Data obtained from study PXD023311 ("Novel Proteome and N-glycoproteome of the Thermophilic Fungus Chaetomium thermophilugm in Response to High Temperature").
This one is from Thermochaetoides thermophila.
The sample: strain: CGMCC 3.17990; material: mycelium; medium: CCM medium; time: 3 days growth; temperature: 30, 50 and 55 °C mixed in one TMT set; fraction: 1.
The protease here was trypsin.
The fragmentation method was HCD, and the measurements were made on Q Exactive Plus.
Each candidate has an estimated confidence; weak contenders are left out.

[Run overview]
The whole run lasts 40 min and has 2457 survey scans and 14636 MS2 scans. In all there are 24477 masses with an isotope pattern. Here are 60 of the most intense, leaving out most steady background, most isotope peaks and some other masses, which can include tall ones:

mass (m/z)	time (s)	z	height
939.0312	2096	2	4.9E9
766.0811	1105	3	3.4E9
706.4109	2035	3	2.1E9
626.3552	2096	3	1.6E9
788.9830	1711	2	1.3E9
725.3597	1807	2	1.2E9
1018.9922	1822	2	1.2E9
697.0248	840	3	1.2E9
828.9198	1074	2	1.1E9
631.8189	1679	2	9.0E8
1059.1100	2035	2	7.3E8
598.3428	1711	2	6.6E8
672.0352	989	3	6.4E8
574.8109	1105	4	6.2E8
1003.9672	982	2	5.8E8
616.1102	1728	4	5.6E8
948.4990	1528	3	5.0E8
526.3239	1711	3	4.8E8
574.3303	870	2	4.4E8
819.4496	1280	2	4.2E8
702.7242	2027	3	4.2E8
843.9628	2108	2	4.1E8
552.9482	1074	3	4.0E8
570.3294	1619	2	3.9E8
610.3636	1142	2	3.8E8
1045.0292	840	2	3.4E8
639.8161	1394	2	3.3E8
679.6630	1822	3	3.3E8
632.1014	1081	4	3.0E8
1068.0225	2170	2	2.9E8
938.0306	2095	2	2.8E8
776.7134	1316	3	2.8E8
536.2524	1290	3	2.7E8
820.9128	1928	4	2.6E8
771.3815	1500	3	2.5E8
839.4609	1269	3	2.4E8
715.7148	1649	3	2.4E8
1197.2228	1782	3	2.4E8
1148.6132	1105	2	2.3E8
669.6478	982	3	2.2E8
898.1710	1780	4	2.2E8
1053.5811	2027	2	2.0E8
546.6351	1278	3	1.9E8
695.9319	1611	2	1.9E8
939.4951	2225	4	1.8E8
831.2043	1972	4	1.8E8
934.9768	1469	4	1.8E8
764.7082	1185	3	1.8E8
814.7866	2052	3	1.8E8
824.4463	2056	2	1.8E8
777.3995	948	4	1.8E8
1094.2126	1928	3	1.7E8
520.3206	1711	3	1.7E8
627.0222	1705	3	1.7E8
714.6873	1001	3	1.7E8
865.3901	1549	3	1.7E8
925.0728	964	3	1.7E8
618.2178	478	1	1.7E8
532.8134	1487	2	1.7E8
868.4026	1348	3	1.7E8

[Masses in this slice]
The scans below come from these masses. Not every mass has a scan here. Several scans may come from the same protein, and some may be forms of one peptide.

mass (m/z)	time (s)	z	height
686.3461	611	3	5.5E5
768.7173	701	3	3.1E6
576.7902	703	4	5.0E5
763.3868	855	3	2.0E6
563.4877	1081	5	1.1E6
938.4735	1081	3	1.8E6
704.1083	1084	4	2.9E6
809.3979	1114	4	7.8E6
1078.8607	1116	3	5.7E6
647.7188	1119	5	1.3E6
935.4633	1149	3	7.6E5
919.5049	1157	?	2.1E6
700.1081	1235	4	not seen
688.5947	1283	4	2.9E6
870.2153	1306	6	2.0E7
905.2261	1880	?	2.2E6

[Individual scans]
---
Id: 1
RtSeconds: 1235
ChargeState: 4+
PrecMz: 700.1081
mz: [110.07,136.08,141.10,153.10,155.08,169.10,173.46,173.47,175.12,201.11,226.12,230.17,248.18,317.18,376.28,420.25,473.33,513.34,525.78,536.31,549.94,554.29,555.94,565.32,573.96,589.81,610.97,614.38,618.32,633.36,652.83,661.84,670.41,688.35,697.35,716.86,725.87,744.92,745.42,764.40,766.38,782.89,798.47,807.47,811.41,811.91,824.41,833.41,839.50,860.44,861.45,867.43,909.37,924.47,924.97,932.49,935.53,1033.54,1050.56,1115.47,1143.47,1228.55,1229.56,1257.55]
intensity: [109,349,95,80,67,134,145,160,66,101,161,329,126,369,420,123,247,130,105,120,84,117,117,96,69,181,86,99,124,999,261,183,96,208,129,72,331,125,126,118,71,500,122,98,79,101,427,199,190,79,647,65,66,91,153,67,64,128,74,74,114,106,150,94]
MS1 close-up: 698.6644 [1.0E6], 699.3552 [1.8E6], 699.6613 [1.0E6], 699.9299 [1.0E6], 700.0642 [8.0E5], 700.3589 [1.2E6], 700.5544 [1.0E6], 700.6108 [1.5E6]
Explained peaks:
376.28  y1
536.31  y2
633.36  y3
317.18  y3++
764.40  y4
861.45  y5
932.49  y6
1033.54  y7
670.41  b5
798.47  b6
935.53  b7
1050.56  b8
525.78  b8++
554.29  b9++
589.81  b10++
618.32  b11++
661.84  b12++
697.35  b13++
725.87  b14++
782.89  b15++
833.41  b16++
652.83  b12-H2O++
688.35  b13-H2O++
716.86  b14-H2O++
824.41  b16-H2O++
924.47  b18-H2O++
924.97  b18-NH3++
141.10  internal AP-CO
169.10  internal AP
110.07  imm(H)
230.17  tag ion
Possible sequences:
1. (+229.16)-ALGAQQHDGAGSAGNTVTAPMPC(+57.02)K(+229.16): 0.99
Protein: Acetyl-CoA hydrolase (CTHT_0015140, G0S1X1, Chaetomium thermophilum)

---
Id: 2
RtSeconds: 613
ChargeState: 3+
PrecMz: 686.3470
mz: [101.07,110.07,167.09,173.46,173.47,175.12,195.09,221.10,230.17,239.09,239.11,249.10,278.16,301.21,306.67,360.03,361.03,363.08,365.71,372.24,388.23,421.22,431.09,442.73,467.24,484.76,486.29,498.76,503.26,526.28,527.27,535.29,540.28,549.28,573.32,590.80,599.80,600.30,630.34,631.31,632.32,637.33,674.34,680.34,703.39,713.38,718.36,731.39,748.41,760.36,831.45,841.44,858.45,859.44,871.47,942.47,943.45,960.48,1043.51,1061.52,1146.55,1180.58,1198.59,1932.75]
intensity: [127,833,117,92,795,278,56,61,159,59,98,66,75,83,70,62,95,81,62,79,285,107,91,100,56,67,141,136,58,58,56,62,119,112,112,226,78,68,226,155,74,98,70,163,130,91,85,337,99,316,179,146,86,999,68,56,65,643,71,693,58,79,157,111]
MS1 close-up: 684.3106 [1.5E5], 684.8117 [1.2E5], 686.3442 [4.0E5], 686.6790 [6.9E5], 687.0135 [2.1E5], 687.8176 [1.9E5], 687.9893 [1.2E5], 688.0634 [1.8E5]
Explained peaks:
175.12  y1
388.23  y3
503.26  y4
631.31  y5
760.36  y6
960.48  y8
1061.52  y9
301.21  b1
372.24  b2
486.29  b3
573.32  b4
630.34  b5
731.39  b6
859.44  b7
498.76  b8++
549.28  b9++
599.80  b10++
942.47  y8-H2O
943.45  y8-NH3
1043.51  y9-H2O
713.38  b6-H2O
841.44  b7-H2O
540.28  b9-H2O++
590.80  b10-H2O++
703.39  a6
831.45  a7
680.34  precursor-H2O+++
221.10  internal HT-H2O
239.11  internal HT
101.07  imm(Q)
110.07  imm(H)
230.17  tag ion
Possible sequences:
1. (+229.16)-AANSGTQHTTVEQDNVR: 0.99
Protein: Coatomer subunit delta (CTHT_0026330, G0S6I4, Chaetomium thermophilum)

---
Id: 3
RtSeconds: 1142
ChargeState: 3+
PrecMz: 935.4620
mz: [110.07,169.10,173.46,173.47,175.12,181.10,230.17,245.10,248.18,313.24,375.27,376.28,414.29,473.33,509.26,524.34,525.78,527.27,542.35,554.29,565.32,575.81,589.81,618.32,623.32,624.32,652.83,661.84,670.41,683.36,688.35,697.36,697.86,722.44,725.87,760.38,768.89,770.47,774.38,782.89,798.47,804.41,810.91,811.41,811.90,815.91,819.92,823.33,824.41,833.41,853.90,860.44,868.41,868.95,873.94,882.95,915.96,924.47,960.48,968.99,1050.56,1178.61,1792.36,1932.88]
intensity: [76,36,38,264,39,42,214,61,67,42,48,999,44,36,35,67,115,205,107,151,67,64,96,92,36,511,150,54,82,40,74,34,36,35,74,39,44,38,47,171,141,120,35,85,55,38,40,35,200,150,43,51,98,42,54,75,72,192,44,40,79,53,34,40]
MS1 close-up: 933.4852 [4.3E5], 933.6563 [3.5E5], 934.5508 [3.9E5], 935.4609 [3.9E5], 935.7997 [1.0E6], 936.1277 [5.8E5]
Against scan 1, the neutral mass is about 6.96 Da heavier. The peaks in common include scan 1's b10++, b11++, b12++, b13++, b14++, b15++, b16++ and y1. Shifted by that mass: that scan's y5 to 868.41.
Explained peaks:
376.28  y1
527.27  y2
624.32  y3
868.41  y5
414.29  b2
542.35  b4
670.41  b5
798.47  b6
1050.56  b8
525.78  b8++
554.29  b9++
1178.61  b10
589.81  b10++
618.32  b11++
661.84  b12++
697.36  b13++
725.87  b14++
782.89  b15++
833.41  b16++
882.95  b17++
968.99  b19++
509.26  y2-H2O
804.41  y5-CH4SO
524.34  b4-H2O
652.83  b12-H2O++
688.35  b13-H2O++
774.38  b15-NH3++
824.41  b16-H2O++
873.94  b17-H2O++
924.47  b18-H2O++
960.48  b19-NH3++
770.47  a6
169.10  internal AP
245.10  internal PM(+15.99)
110.07  imm(H)
230.17  tag ion
697.86  b13++ isotope
Possible sequences:
1. (+229.16)-ALGAQQHDGAGSAGNTVTAPM(+15.99)PC(+47.98)K(+229.16): 0.90
Protein: Acetyl-CoA hydrolase (CTHT_0015140, G0S1X1, Chaetomium thermophilum)

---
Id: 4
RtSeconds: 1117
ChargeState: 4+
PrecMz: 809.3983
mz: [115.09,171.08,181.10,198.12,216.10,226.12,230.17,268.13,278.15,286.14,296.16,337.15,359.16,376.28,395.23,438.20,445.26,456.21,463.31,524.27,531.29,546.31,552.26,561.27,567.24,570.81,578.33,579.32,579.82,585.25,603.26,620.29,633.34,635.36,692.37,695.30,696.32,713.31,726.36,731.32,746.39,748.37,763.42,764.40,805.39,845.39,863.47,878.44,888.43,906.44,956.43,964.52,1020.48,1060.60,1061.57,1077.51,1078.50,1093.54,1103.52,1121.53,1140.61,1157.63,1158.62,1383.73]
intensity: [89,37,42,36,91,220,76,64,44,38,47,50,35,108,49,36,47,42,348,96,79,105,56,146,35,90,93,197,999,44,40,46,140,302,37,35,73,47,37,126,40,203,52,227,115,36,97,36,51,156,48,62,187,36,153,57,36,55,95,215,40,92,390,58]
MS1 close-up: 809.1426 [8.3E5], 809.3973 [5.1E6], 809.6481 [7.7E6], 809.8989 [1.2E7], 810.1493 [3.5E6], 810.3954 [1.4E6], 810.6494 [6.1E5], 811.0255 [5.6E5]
Explained peaks:
376.28  y1
463.31  y2
578.33  y3
635.36  y4
764.40  y5
863.47  y6
964.52  y7
1061.57  y8
531.29  y8++
1158.62  y9
579.82  y9++
1383.73  y11
692.37  y11++
445.26  b2
546.31  b3
633.34  b4
748.37  b5
805.39  b6
906.44  b7
1020.48  b8
1121.53  b9
746.39  y5-H2O
1140.61  y9-H2O
570.81  y9-H2O++
888.43  b7-H2O
1103.52  b9-H2O
878.44  a7
1093.54  a9
198.12  internal QP-CO
216.10  internal TN
226.12  internal QP
268.13  internal TPS-H2O
278.15  internal PPT-H2O
286.14  internal TPS
296.16  internal PPT
359.16  internal TEQ
395.23  internal PPTV
456.21  internal TEQP
524.27  internal PPTVE
603.26  internal PSTSTE
230.17  tag ion
Possible sequences:
1. (+229.16)-NTTSN(+0.98)GTNTPSTSTEQPQPPTVEGN(+0.98)SK(+229.16): 0.99
Protein: Ribosome maturation protein SDO1 (CTHT_0026450, G0S6J6, Chaetomium thermophilum)

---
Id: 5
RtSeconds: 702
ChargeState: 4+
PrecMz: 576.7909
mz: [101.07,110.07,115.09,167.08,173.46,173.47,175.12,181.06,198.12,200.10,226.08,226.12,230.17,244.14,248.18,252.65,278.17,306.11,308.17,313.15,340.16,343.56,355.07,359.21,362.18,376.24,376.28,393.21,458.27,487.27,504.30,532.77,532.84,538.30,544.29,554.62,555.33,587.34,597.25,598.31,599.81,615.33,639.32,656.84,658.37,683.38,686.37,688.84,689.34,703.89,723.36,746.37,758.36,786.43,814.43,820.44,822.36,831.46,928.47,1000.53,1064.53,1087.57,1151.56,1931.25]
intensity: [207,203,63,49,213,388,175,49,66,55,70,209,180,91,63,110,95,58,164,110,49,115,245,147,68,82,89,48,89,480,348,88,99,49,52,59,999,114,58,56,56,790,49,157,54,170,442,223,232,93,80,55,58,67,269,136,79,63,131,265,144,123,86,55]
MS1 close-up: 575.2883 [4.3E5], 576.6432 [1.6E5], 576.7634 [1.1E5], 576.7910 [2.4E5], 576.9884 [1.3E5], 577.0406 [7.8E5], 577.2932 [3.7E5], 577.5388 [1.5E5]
Explained peaks:
175.12  y1
458.27  y4
555.33  y5
278.17  y5++
683.38  y6
820.44  y7
1064.53  y9
532.77  y9++
1151.56  y10
688.84  y12++
359.21  b1
487.27  b2
615.33  b3
686.37  b4
814.43  b5
928.47  b6
538.30  y5-NH3
1000.53  y9-CH4SO
656.84  y12-CH4SO++
598.31  b3-NH3
587.34  a3
658.37  a4
786.43  a5
198.12  internal PQ-CO
200.10  internal QA
226.12  internal PQ
313.15  internal PQS
340.16  internal QNP
101.07  imm(Q)
110.07  imm(H)
230.17  tag ion
689.34  y12++ isotope
Possible sequences:
1. (+229.16)-EQQAQNPQSPM(+15.99)HQPPSVR: 0.99
Protein: non-specific serine/threonine protein kinase (CTHT_0041130, G0SA62, Chaetomium thermophilum)

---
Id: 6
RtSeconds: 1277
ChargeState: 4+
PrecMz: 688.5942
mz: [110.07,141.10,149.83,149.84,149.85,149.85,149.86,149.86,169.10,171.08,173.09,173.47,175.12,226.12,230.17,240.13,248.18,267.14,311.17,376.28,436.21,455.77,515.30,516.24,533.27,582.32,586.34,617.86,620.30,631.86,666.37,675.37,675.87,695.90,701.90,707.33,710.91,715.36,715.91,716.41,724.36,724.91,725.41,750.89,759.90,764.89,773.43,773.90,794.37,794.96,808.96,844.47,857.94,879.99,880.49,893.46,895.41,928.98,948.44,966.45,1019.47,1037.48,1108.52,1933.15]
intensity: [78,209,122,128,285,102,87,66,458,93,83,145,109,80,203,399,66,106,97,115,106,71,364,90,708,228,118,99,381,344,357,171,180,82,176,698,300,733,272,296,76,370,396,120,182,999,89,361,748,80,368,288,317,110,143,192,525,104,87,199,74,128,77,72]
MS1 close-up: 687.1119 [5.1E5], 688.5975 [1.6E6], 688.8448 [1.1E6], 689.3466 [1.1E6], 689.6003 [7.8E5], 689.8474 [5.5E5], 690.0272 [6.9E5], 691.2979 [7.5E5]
Explained peaks:
175.12  y1
436.21  y4
533.27  y5
267.14  y5++
620.30  y6
707.33  y7
794.37  y8
895.41  y9
966.45  y10
1037.48  y11
1108.52  y12
515.30  b3
586.34  b4
455.77  b7++
724.36  b12++
773.90  b13++
857.94  b15++
893.46  b16++
928.98  b17++
516.24  y5-NH3
948.44  y10-H2O
1019.47  y11-H2O
582.32  b10-H3PO4++
631.86  b11-H3PO4++
675.37  b12-H3PO4++
715.36  b12-H2O++
724.91  b13-H3PO4++
764.89  b13-H2O++
773.43  b14-H3PO4++
808.96  b15-H3PO4++
844.47  b16-H3PO4++
879.99  b17-H3PO4++
141.10  internal AP-CO
169.10  internal AP
173.09  internal AT
240.13  internal APA
311.17  internal PAAA
230.17  tag ion
675.87  b12-H3PO4++ isotope
725.41  b13-H3PO4++ isotope
880.49  b17-H3PO4++ isotope
Possible sequences:
1. (+229.16)-LGDAPARPSS(+79.97)VSVPAAATSSSPSSSR: 0.55
2. (+229.16)-LGDAPARPS(+79.97)SVSVPAAATSSSPSSSR: 0.40
Positional isomers that this scan does not fully resolve.
Protein: Uncharacterized protein (CTHT_0009570, G0S0C9, Chaetomium thermophilum)

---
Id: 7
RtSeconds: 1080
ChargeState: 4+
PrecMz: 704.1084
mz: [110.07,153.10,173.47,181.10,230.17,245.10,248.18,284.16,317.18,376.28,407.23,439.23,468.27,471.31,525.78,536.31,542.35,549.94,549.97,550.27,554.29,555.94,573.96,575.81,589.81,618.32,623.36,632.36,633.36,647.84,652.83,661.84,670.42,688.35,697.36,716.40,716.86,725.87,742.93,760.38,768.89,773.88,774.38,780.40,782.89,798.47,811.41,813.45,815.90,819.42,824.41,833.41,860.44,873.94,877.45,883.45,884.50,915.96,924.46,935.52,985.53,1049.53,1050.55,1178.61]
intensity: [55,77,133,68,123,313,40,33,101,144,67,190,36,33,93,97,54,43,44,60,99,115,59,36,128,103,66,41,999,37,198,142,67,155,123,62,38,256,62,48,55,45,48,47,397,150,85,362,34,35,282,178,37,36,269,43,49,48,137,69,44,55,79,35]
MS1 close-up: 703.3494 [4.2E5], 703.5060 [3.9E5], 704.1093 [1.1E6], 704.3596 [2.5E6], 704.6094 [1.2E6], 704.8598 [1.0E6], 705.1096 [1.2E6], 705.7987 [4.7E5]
Relative to scan 3, this peptide measures about 9.04 Da heavier. Recurring here: scan 3's b10++, b11++, b12++, b13++, b14++, b15++, b16++ and y1. Shifted by that mass: scan 3's y2 to 536.31, y3 to 633.36, y5 to 877.45.
Explained peaks:
376.28  y1
536.31  y2
633.36  y3
317.18  y3++
780.40  y4
877.45  y5
439.23  y5++
1049.53  y7
471.31  b3
542.35  b4
798.47  b6
935.52  b7
468.27  b7++
1050.55  b8
525.78  b8++
554.29  b9++
1178.61  b10
589.81  b10++
618.32  b11++
661.84  b12++
697.36  b13++
725.87  b14++
782.89  b15++
833.41  b16++
716.40  y4-CH4SO
813.45  y5-CH4SO
407.23  y5-CH4SO++
985.53  y7-CH4SO
652.83  b12-H2O++
688.35  b13-H2O++
716.86  b14-H2O++
773.88  b15-H2O++
774.38  b15-NH3++
824.41  b16-H2O++
873.94  b17-H2O++
924.46  b18-H2O++
245.10  internal PM(+15.99)
110.07  imm(H)
230.17  tag ion
Possible sequences:
1. (+229.16)-ALGAQQHDGAGSAGNTVTAPM(+15.99)PC(+57.02)K(+229.16): 0.99
Protein: Acetyl-CoA hydrolase (CTHT_0015140, G0S1X1, Chaetomium thermophilum)

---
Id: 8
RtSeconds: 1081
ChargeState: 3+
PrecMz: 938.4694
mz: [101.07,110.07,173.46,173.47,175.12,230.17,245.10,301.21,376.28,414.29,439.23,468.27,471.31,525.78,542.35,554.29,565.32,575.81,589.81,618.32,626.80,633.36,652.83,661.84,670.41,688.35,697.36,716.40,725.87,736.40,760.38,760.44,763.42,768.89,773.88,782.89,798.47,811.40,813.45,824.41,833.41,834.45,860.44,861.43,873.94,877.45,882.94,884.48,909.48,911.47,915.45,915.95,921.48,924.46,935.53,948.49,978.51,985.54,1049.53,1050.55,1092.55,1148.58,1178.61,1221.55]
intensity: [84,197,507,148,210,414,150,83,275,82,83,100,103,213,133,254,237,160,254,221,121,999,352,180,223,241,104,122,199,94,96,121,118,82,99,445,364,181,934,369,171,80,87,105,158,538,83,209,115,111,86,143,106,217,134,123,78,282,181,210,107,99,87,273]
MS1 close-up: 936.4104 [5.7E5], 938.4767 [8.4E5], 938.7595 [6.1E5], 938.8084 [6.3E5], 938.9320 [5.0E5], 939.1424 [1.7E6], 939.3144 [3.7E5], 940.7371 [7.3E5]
Same neutral mass as scan 7, at another charge and at about the same time. Recurring here: scan 7's b14++, b15++, b16++, y1, y3, y5, y5++ and y7.
Explained peaks:
376.28  y1
633.36  y3
877.45  y5
439.23  y5++
948.49  y6
1049.53  y7
301.21  b1
414.29  b2
471.31  b3
542.35  b4
670.41  b5
798.47  b6
935.53  b7
468.27  b7++
1050.55  b8
525.78  b8++
554.29  b9++
1178.61  b10
589.81  b10++
618.32  b11++
661.84  b12++
697.36  b13++
725.87  b14++
782.89  b15++
833.41  b16++
882.94  b17++
716.40  y4-CH4SO
813.45  y5-CH4SO
884.48  y6-CH4SO
985.54  y7-CH4SO
652.83  b12-H2O++
688.35  b13-H2O++
773.88  b15-H2O++
824.41  b16-H2O++
873.94  b17-H2O++
924.46  b18-H2O++
245.10  internal PM(+15.99)
101.07  imm(Q)
110.07  imm(H)
230.17  tag ion
Possible sequences:
1. (+229.16)-ALGAQQHDGAGSAGNTVTAPM(+15.99)PC(+57.02)K(+229.16): 0.90
Protein: Acetyl-CoA hydrolase (CTHT_0015140, G0S1X1, Chaetomium thermophilum)

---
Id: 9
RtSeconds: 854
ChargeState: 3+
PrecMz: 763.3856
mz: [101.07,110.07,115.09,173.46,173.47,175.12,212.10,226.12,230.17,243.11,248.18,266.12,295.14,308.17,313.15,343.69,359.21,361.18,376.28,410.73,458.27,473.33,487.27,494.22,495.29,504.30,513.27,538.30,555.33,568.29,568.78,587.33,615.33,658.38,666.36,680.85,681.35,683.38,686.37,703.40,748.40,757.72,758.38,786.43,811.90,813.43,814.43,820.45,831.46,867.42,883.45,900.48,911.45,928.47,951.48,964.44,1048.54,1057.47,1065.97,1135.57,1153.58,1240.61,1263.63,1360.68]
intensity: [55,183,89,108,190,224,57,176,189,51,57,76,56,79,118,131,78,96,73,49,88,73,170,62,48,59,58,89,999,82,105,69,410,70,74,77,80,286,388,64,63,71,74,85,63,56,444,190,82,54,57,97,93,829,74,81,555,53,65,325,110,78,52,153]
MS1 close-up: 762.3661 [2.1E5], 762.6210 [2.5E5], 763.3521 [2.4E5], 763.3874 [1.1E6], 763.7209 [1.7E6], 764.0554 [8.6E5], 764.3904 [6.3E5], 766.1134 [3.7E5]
Against scan 5, the neutral mass is about 16.00 Da lighter. Shared peaks include that scan's b4, b5, b6, y1, y4, y5, y6 and y7. Shifted by that mass, divided by the ion's charge: that scan's y9 to 1048.54, y10 to 1135.57, y12++ to 680.85.
Explained peaks:
175.12  y1
458.27  y4
555.33  y5
683.38  y6
820.45  y7
410.73  y7++
951.48  y8
1048.54  y9
1135.57  y10
568.29  y10++
1263.63  y11
1360.68  y12
680.85  y12++
359.21  b1
487.27  b2
615.33  b3
686.37  b4
814.43  b5
928.47  b6
1153.58  b8
1240.61  b9
867.42  b13++
538.30  y5-NH3
666.36  y6-NH3
911.45  b6-NH3
587.33  a3
658.38  a4
786.43  a5
900.48  a6
757.72  precursor-NH3+++
212.10  internal NP
226.12  internal PQ
243.11  internal QN
266.12  internal HQ
295.14  internal PQS-H2O
313.15  internal PQS
494.22  internal PMHQ
101.07  imm(Q)
110.07  imm(H)
230.17  tag ion
681.35  y12++ isotope
Possible sequences:
1. (+229.16)-EQQAQNPQSPMHQPPSVR: 0.99
Protein: non-specific serine/threonine protein kinase (CTHT_0041130, G0SA62, Chaetomium thermophilum)

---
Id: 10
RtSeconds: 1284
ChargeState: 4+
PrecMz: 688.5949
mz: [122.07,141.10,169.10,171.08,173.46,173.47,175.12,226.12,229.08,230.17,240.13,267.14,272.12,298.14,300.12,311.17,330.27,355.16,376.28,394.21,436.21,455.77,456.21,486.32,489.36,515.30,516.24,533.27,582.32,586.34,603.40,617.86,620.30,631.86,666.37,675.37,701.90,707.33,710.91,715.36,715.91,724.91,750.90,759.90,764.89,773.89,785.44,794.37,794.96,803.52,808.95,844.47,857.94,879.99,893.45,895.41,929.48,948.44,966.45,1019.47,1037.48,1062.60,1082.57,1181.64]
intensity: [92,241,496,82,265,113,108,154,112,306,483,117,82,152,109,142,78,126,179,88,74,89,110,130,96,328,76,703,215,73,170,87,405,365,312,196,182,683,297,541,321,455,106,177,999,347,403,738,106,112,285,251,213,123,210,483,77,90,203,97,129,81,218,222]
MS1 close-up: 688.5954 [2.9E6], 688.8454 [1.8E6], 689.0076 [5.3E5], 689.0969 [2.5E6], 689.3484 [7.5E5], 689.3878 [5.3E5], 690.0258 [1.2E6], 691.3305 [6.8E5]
Explained peaks:
175.12  y1
436.21  y4
533.27  y5
267.14  y5++
620.30  y6
707.33  y7
794.37  y8
895.41  y9
966.45  y10
1037.48  y11
515.30  b3
586.34  b4
455.77  b7++
773.89  b13++
857.94  b15++
893.45  b16++
516.24  y5-NH3
948.44  y10-H2O
1019.47  y11-H2O
582.32  b10-H3PO4++
631.86  b11-H3PO4++
675.37  b12-H3PO4++
715.36  b12-H2O++
724.91  b13-H3PO4++
764.89  b13-H2O++
808.95  b15-H3PO4++
844.47  b16-H3PO4++
879.99  b17-H3PO4++
141.10  internal AP-CO
169.10  internal AP
240.13  internal APA
272.12  internal SSP
311.17  internal PAAA
355.16  internal DAPA
230.17  tag ion
Possible sequences:
1. (+229.16)-LGDAPARPSS(+79.97)VSVPAAATSSSPSSSR: 0.60
2. (+229.16)-LGDAPARPS(+79.97)SVSVPAAATSSSPSSSR: 0.35
Positional isomers that this scan does not fully resolve.
Protein: Uncharacterized protein (CTHT_0009570, G0S0C9, Chaetomium thermophilum)

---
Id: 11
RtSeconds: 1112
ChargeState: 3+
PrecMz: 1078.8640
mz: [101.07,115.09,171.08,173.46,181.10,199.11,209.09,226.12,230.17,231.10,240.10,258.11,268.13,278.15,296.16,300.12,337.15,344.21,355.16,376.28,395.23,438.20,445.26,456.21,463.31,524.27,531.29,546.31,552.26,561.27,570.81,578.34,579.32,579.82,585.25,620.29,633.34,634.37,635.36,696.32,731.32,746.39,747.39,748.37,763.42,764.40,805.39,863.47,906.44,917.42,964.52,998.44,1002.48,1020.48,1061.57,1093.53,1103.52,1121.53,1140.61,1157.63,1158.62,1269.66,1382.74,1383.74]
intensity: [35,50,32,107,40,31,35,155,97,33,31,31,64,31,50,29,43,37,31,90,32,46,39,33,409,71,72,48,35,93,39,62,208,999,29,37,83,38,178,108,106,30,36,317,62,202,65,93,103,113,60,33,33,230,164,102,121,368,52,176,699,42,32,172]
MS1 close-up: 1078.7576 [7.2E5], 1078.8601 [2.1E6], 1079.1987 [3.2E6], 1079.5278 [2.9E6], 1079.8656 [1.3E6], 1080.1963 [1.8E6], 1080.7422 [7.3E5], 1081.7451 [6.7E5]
The same neutral mass as scan 4, in a different charge state and at about the same time. The peaks in common include that scan's y5, y6, y7, y8, y8++, y9, y9++ and y11.
Explained peaks:
376.28  y1
463.31  y2
578.34  y3
635.36  y4
764.40  y5
863.47  y6
964.52  y7
1061.57  y8
531.29  y8++
1158.62  y9
579.82  y9++
1383.74  y11
344.21  b1
445.26  b2
546.31  b3
633.34  b4
748.37  b5
805.39  b6
906.44  b7
1020.48  b8
1121.53  b9
746.39  y5-H2O
1140.61  y9-H2O
570.81  y9-H2O++
1269.66  y10-NH3
747.39  y12-H2O++
1002.48  b8-H2O
1103.52  b9-H2O
1093.53  a9
181.10  internal TP-H2O
199.11  internal TP
226.12  internal QP
231.10  internal TE
240.10  internal EQ-H2O
258.11  internal EQ
278.15  internal PPT-H2O
296.16  internal PPT
337.15  internal EQP-H2O
355.16  internal EQP
395.23  internal PPTV
456.21  internal TEQP
524.27  internal PPTVE
101.07  imm(Q)
230.17  tag ion
Possible sequences:
1. (+229.16)-NTTSN(+0.98)GTNTPSTSTEQPQPPTVEGN(+0.98)SK(+229.16): 0.98
Protein: Ribosome maturation protein SDO1 (CTHT_0026450, G0S6J6, Chaetomium thermophilum)

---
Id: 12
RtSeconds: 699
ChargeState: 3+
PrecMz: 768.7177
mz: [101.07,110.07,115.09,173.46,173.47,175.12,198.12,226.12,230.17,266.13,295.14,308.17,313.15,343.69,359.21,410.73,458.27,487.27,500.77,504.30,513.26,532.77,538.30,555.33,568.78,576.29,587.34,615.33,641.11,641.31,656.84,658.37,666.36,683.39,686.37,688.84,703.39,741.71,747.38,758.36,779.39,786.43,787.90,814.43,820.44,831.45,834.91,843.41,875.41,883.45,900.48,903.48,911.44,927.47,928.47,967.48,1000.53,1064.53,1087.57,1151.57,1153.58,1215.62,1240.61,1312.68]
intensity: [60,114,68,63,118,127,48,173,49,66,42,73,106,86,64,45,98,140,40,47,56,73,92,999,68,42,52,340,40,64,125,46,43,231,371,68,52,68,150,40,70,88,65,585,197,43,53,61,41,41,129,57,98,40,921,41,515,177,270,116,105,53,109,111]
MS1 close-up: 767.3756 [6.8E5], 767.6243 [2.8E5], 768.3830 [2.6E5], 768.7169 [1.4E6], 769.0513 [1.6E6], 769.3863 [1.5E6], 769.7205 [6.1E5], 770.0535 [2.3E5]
The same neutral mass as scan 5, in a different charge state and at about the same time. Recurring here: scan 5's y4, y5, y6, y7, y9, y9++, y10 and y12++.
Explained peaks:
175.12  y1
458.27  y4
555.33  y5
683.39  y6
820.44  y7
410.73  y7++
967.48  y8
1064.53  y9
532.77  y9++
1151.57  y10
576.29  y10++
688.84  y12++
359.21  b1
487.27  b2
615.33  b3
686.37  b4
814.43  b5
928.47  b6
1153.58  b8
1240.61  b9
875.41  b13++
538.30  y5-NH3
666.36  y6-NH3
903.48  y8-CH4SO
1000.53  y9-CH4SO
500.77  y9-CH4SO++
1087.57  y10-CH4SO
1215.62  y11-CH4SO
1312.68  y12-CH4SO
656.84  y12-CH4SO++
911.44  b6-NH3
587.34  a3
658.37  a4
786.43  a5
900.48  a6
747.38  precursor-CH4SO+++
198.12  internal PQ-CO
226.12  internal PQ
266.13  internal HQ
295.14  internal PQS-H2O
313.15  internal PQS
101.07  imm(Q)
110.07  imm(H)
230.17  tag ion
Possible sequences:
1. (+229.16)-EQQAQNPQSPM(+15.99)HQPPSVR: 0.99
Protein: non-specific serine/threonine protein kinase (CTHT_0041130, G0SA62, Chaetomium thermophilum)

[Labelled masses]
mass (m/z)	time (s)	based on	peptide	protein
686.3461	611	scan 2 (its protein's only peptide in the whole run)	(+229.16)-AANSGTQHTTVEQDNVR	Coatomer subunit delta (G0S6I4) (rests on one peptide)
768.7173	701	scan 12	(+229.16)-EQQAQNPQSPM(+15.99)HQPPSVR	non-specific serine/threonine protein kinase (G0SA62)
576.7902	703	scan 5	(+229.16)-EQQAQNPQSPM(+15.99)HQPPSVR	non-specific serine/threonine protein kinase (G0SA62)
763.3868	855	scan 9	(+229.16)-EQQAQNPQSPMHQPPSVR	non-specific serine/threonine protein kinase (G0SA62)
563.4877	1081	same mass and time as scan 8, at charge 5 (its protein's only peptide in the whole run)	(+229.16)-ALGAQQHDGAGSAGNTVTAPM(+15.99)PC(+57.02)K(+229.16)	Acetyl-CoA hydrolase (G0S1X1) (rests on one peptide)
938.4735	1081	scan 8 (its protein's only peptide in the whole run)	(+229.16)-ALGAQQHDGAGSAGNTVTAPM(+15.99)PC(+57.02)K(+229.16)	Acetyl-CoA hydrolase (G0S1X1) (rests on one peptide)
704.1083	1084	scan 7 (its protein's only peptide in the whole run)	(+229.16)-ALGAQQHDGAGSAGNTVTAPM(+15.99)PC(+57.02)K(+229.16)	Acetyl-CoA hydrolase (G0S1X1) (rests on one peptide)
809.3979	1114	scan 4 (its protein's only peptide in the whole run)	(+229.16)-NTTSN(+0.98)GTNTPSTSTEQPQPPTVEGN(+0.98)SK(+229.16)	Ribosome maturation protein SDO1 (G0S6J6) (rests on one peptide)
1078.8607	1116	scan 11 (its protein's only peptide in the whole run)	(+229.16)-NTTSN(+0.98)GTNTPSTSTEQPQPPTVEGN(+0.98)SK(+229.16)	Ribosome maturation protein SDO1 (G0S6J6) (rests on one peptide)
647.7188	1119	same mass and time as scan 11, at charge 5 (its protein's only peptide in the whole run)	(+229.16)-NTTSN(+0.98)GTNTPSTSTEQPQPPTVEGN(+0.98)SK(+229.16)	Ribosome maturation protein SDO1 (G0S6J6) (rests on one peptide)
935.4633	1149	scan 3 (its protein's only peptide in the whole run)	(+229.16)-ALGAQQHDGAGSAGNTVTAPM(+15.99)PC(+47.98)K(+229.16)	Acetyl-CoA hydrolase (G0S1X1) (rests on one peptide)
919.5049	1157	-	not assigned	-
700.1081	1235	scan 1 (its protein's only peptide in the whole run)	(+229.16)-ALGAQQHDGAGSAGNTVTAPMPC(+57.02)K(+229.16)	Acetyl-CoA hydrolase (G0S1X1) (rests on one peptide)
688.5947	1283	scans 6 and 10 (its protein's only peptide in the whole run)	(+229.16)-LGDAPARPSS(+79.97)VSVPAAATSSSPSSSR (site uncertain)	Uncharacterized protein (G0S0C9) (rests on one peptide)
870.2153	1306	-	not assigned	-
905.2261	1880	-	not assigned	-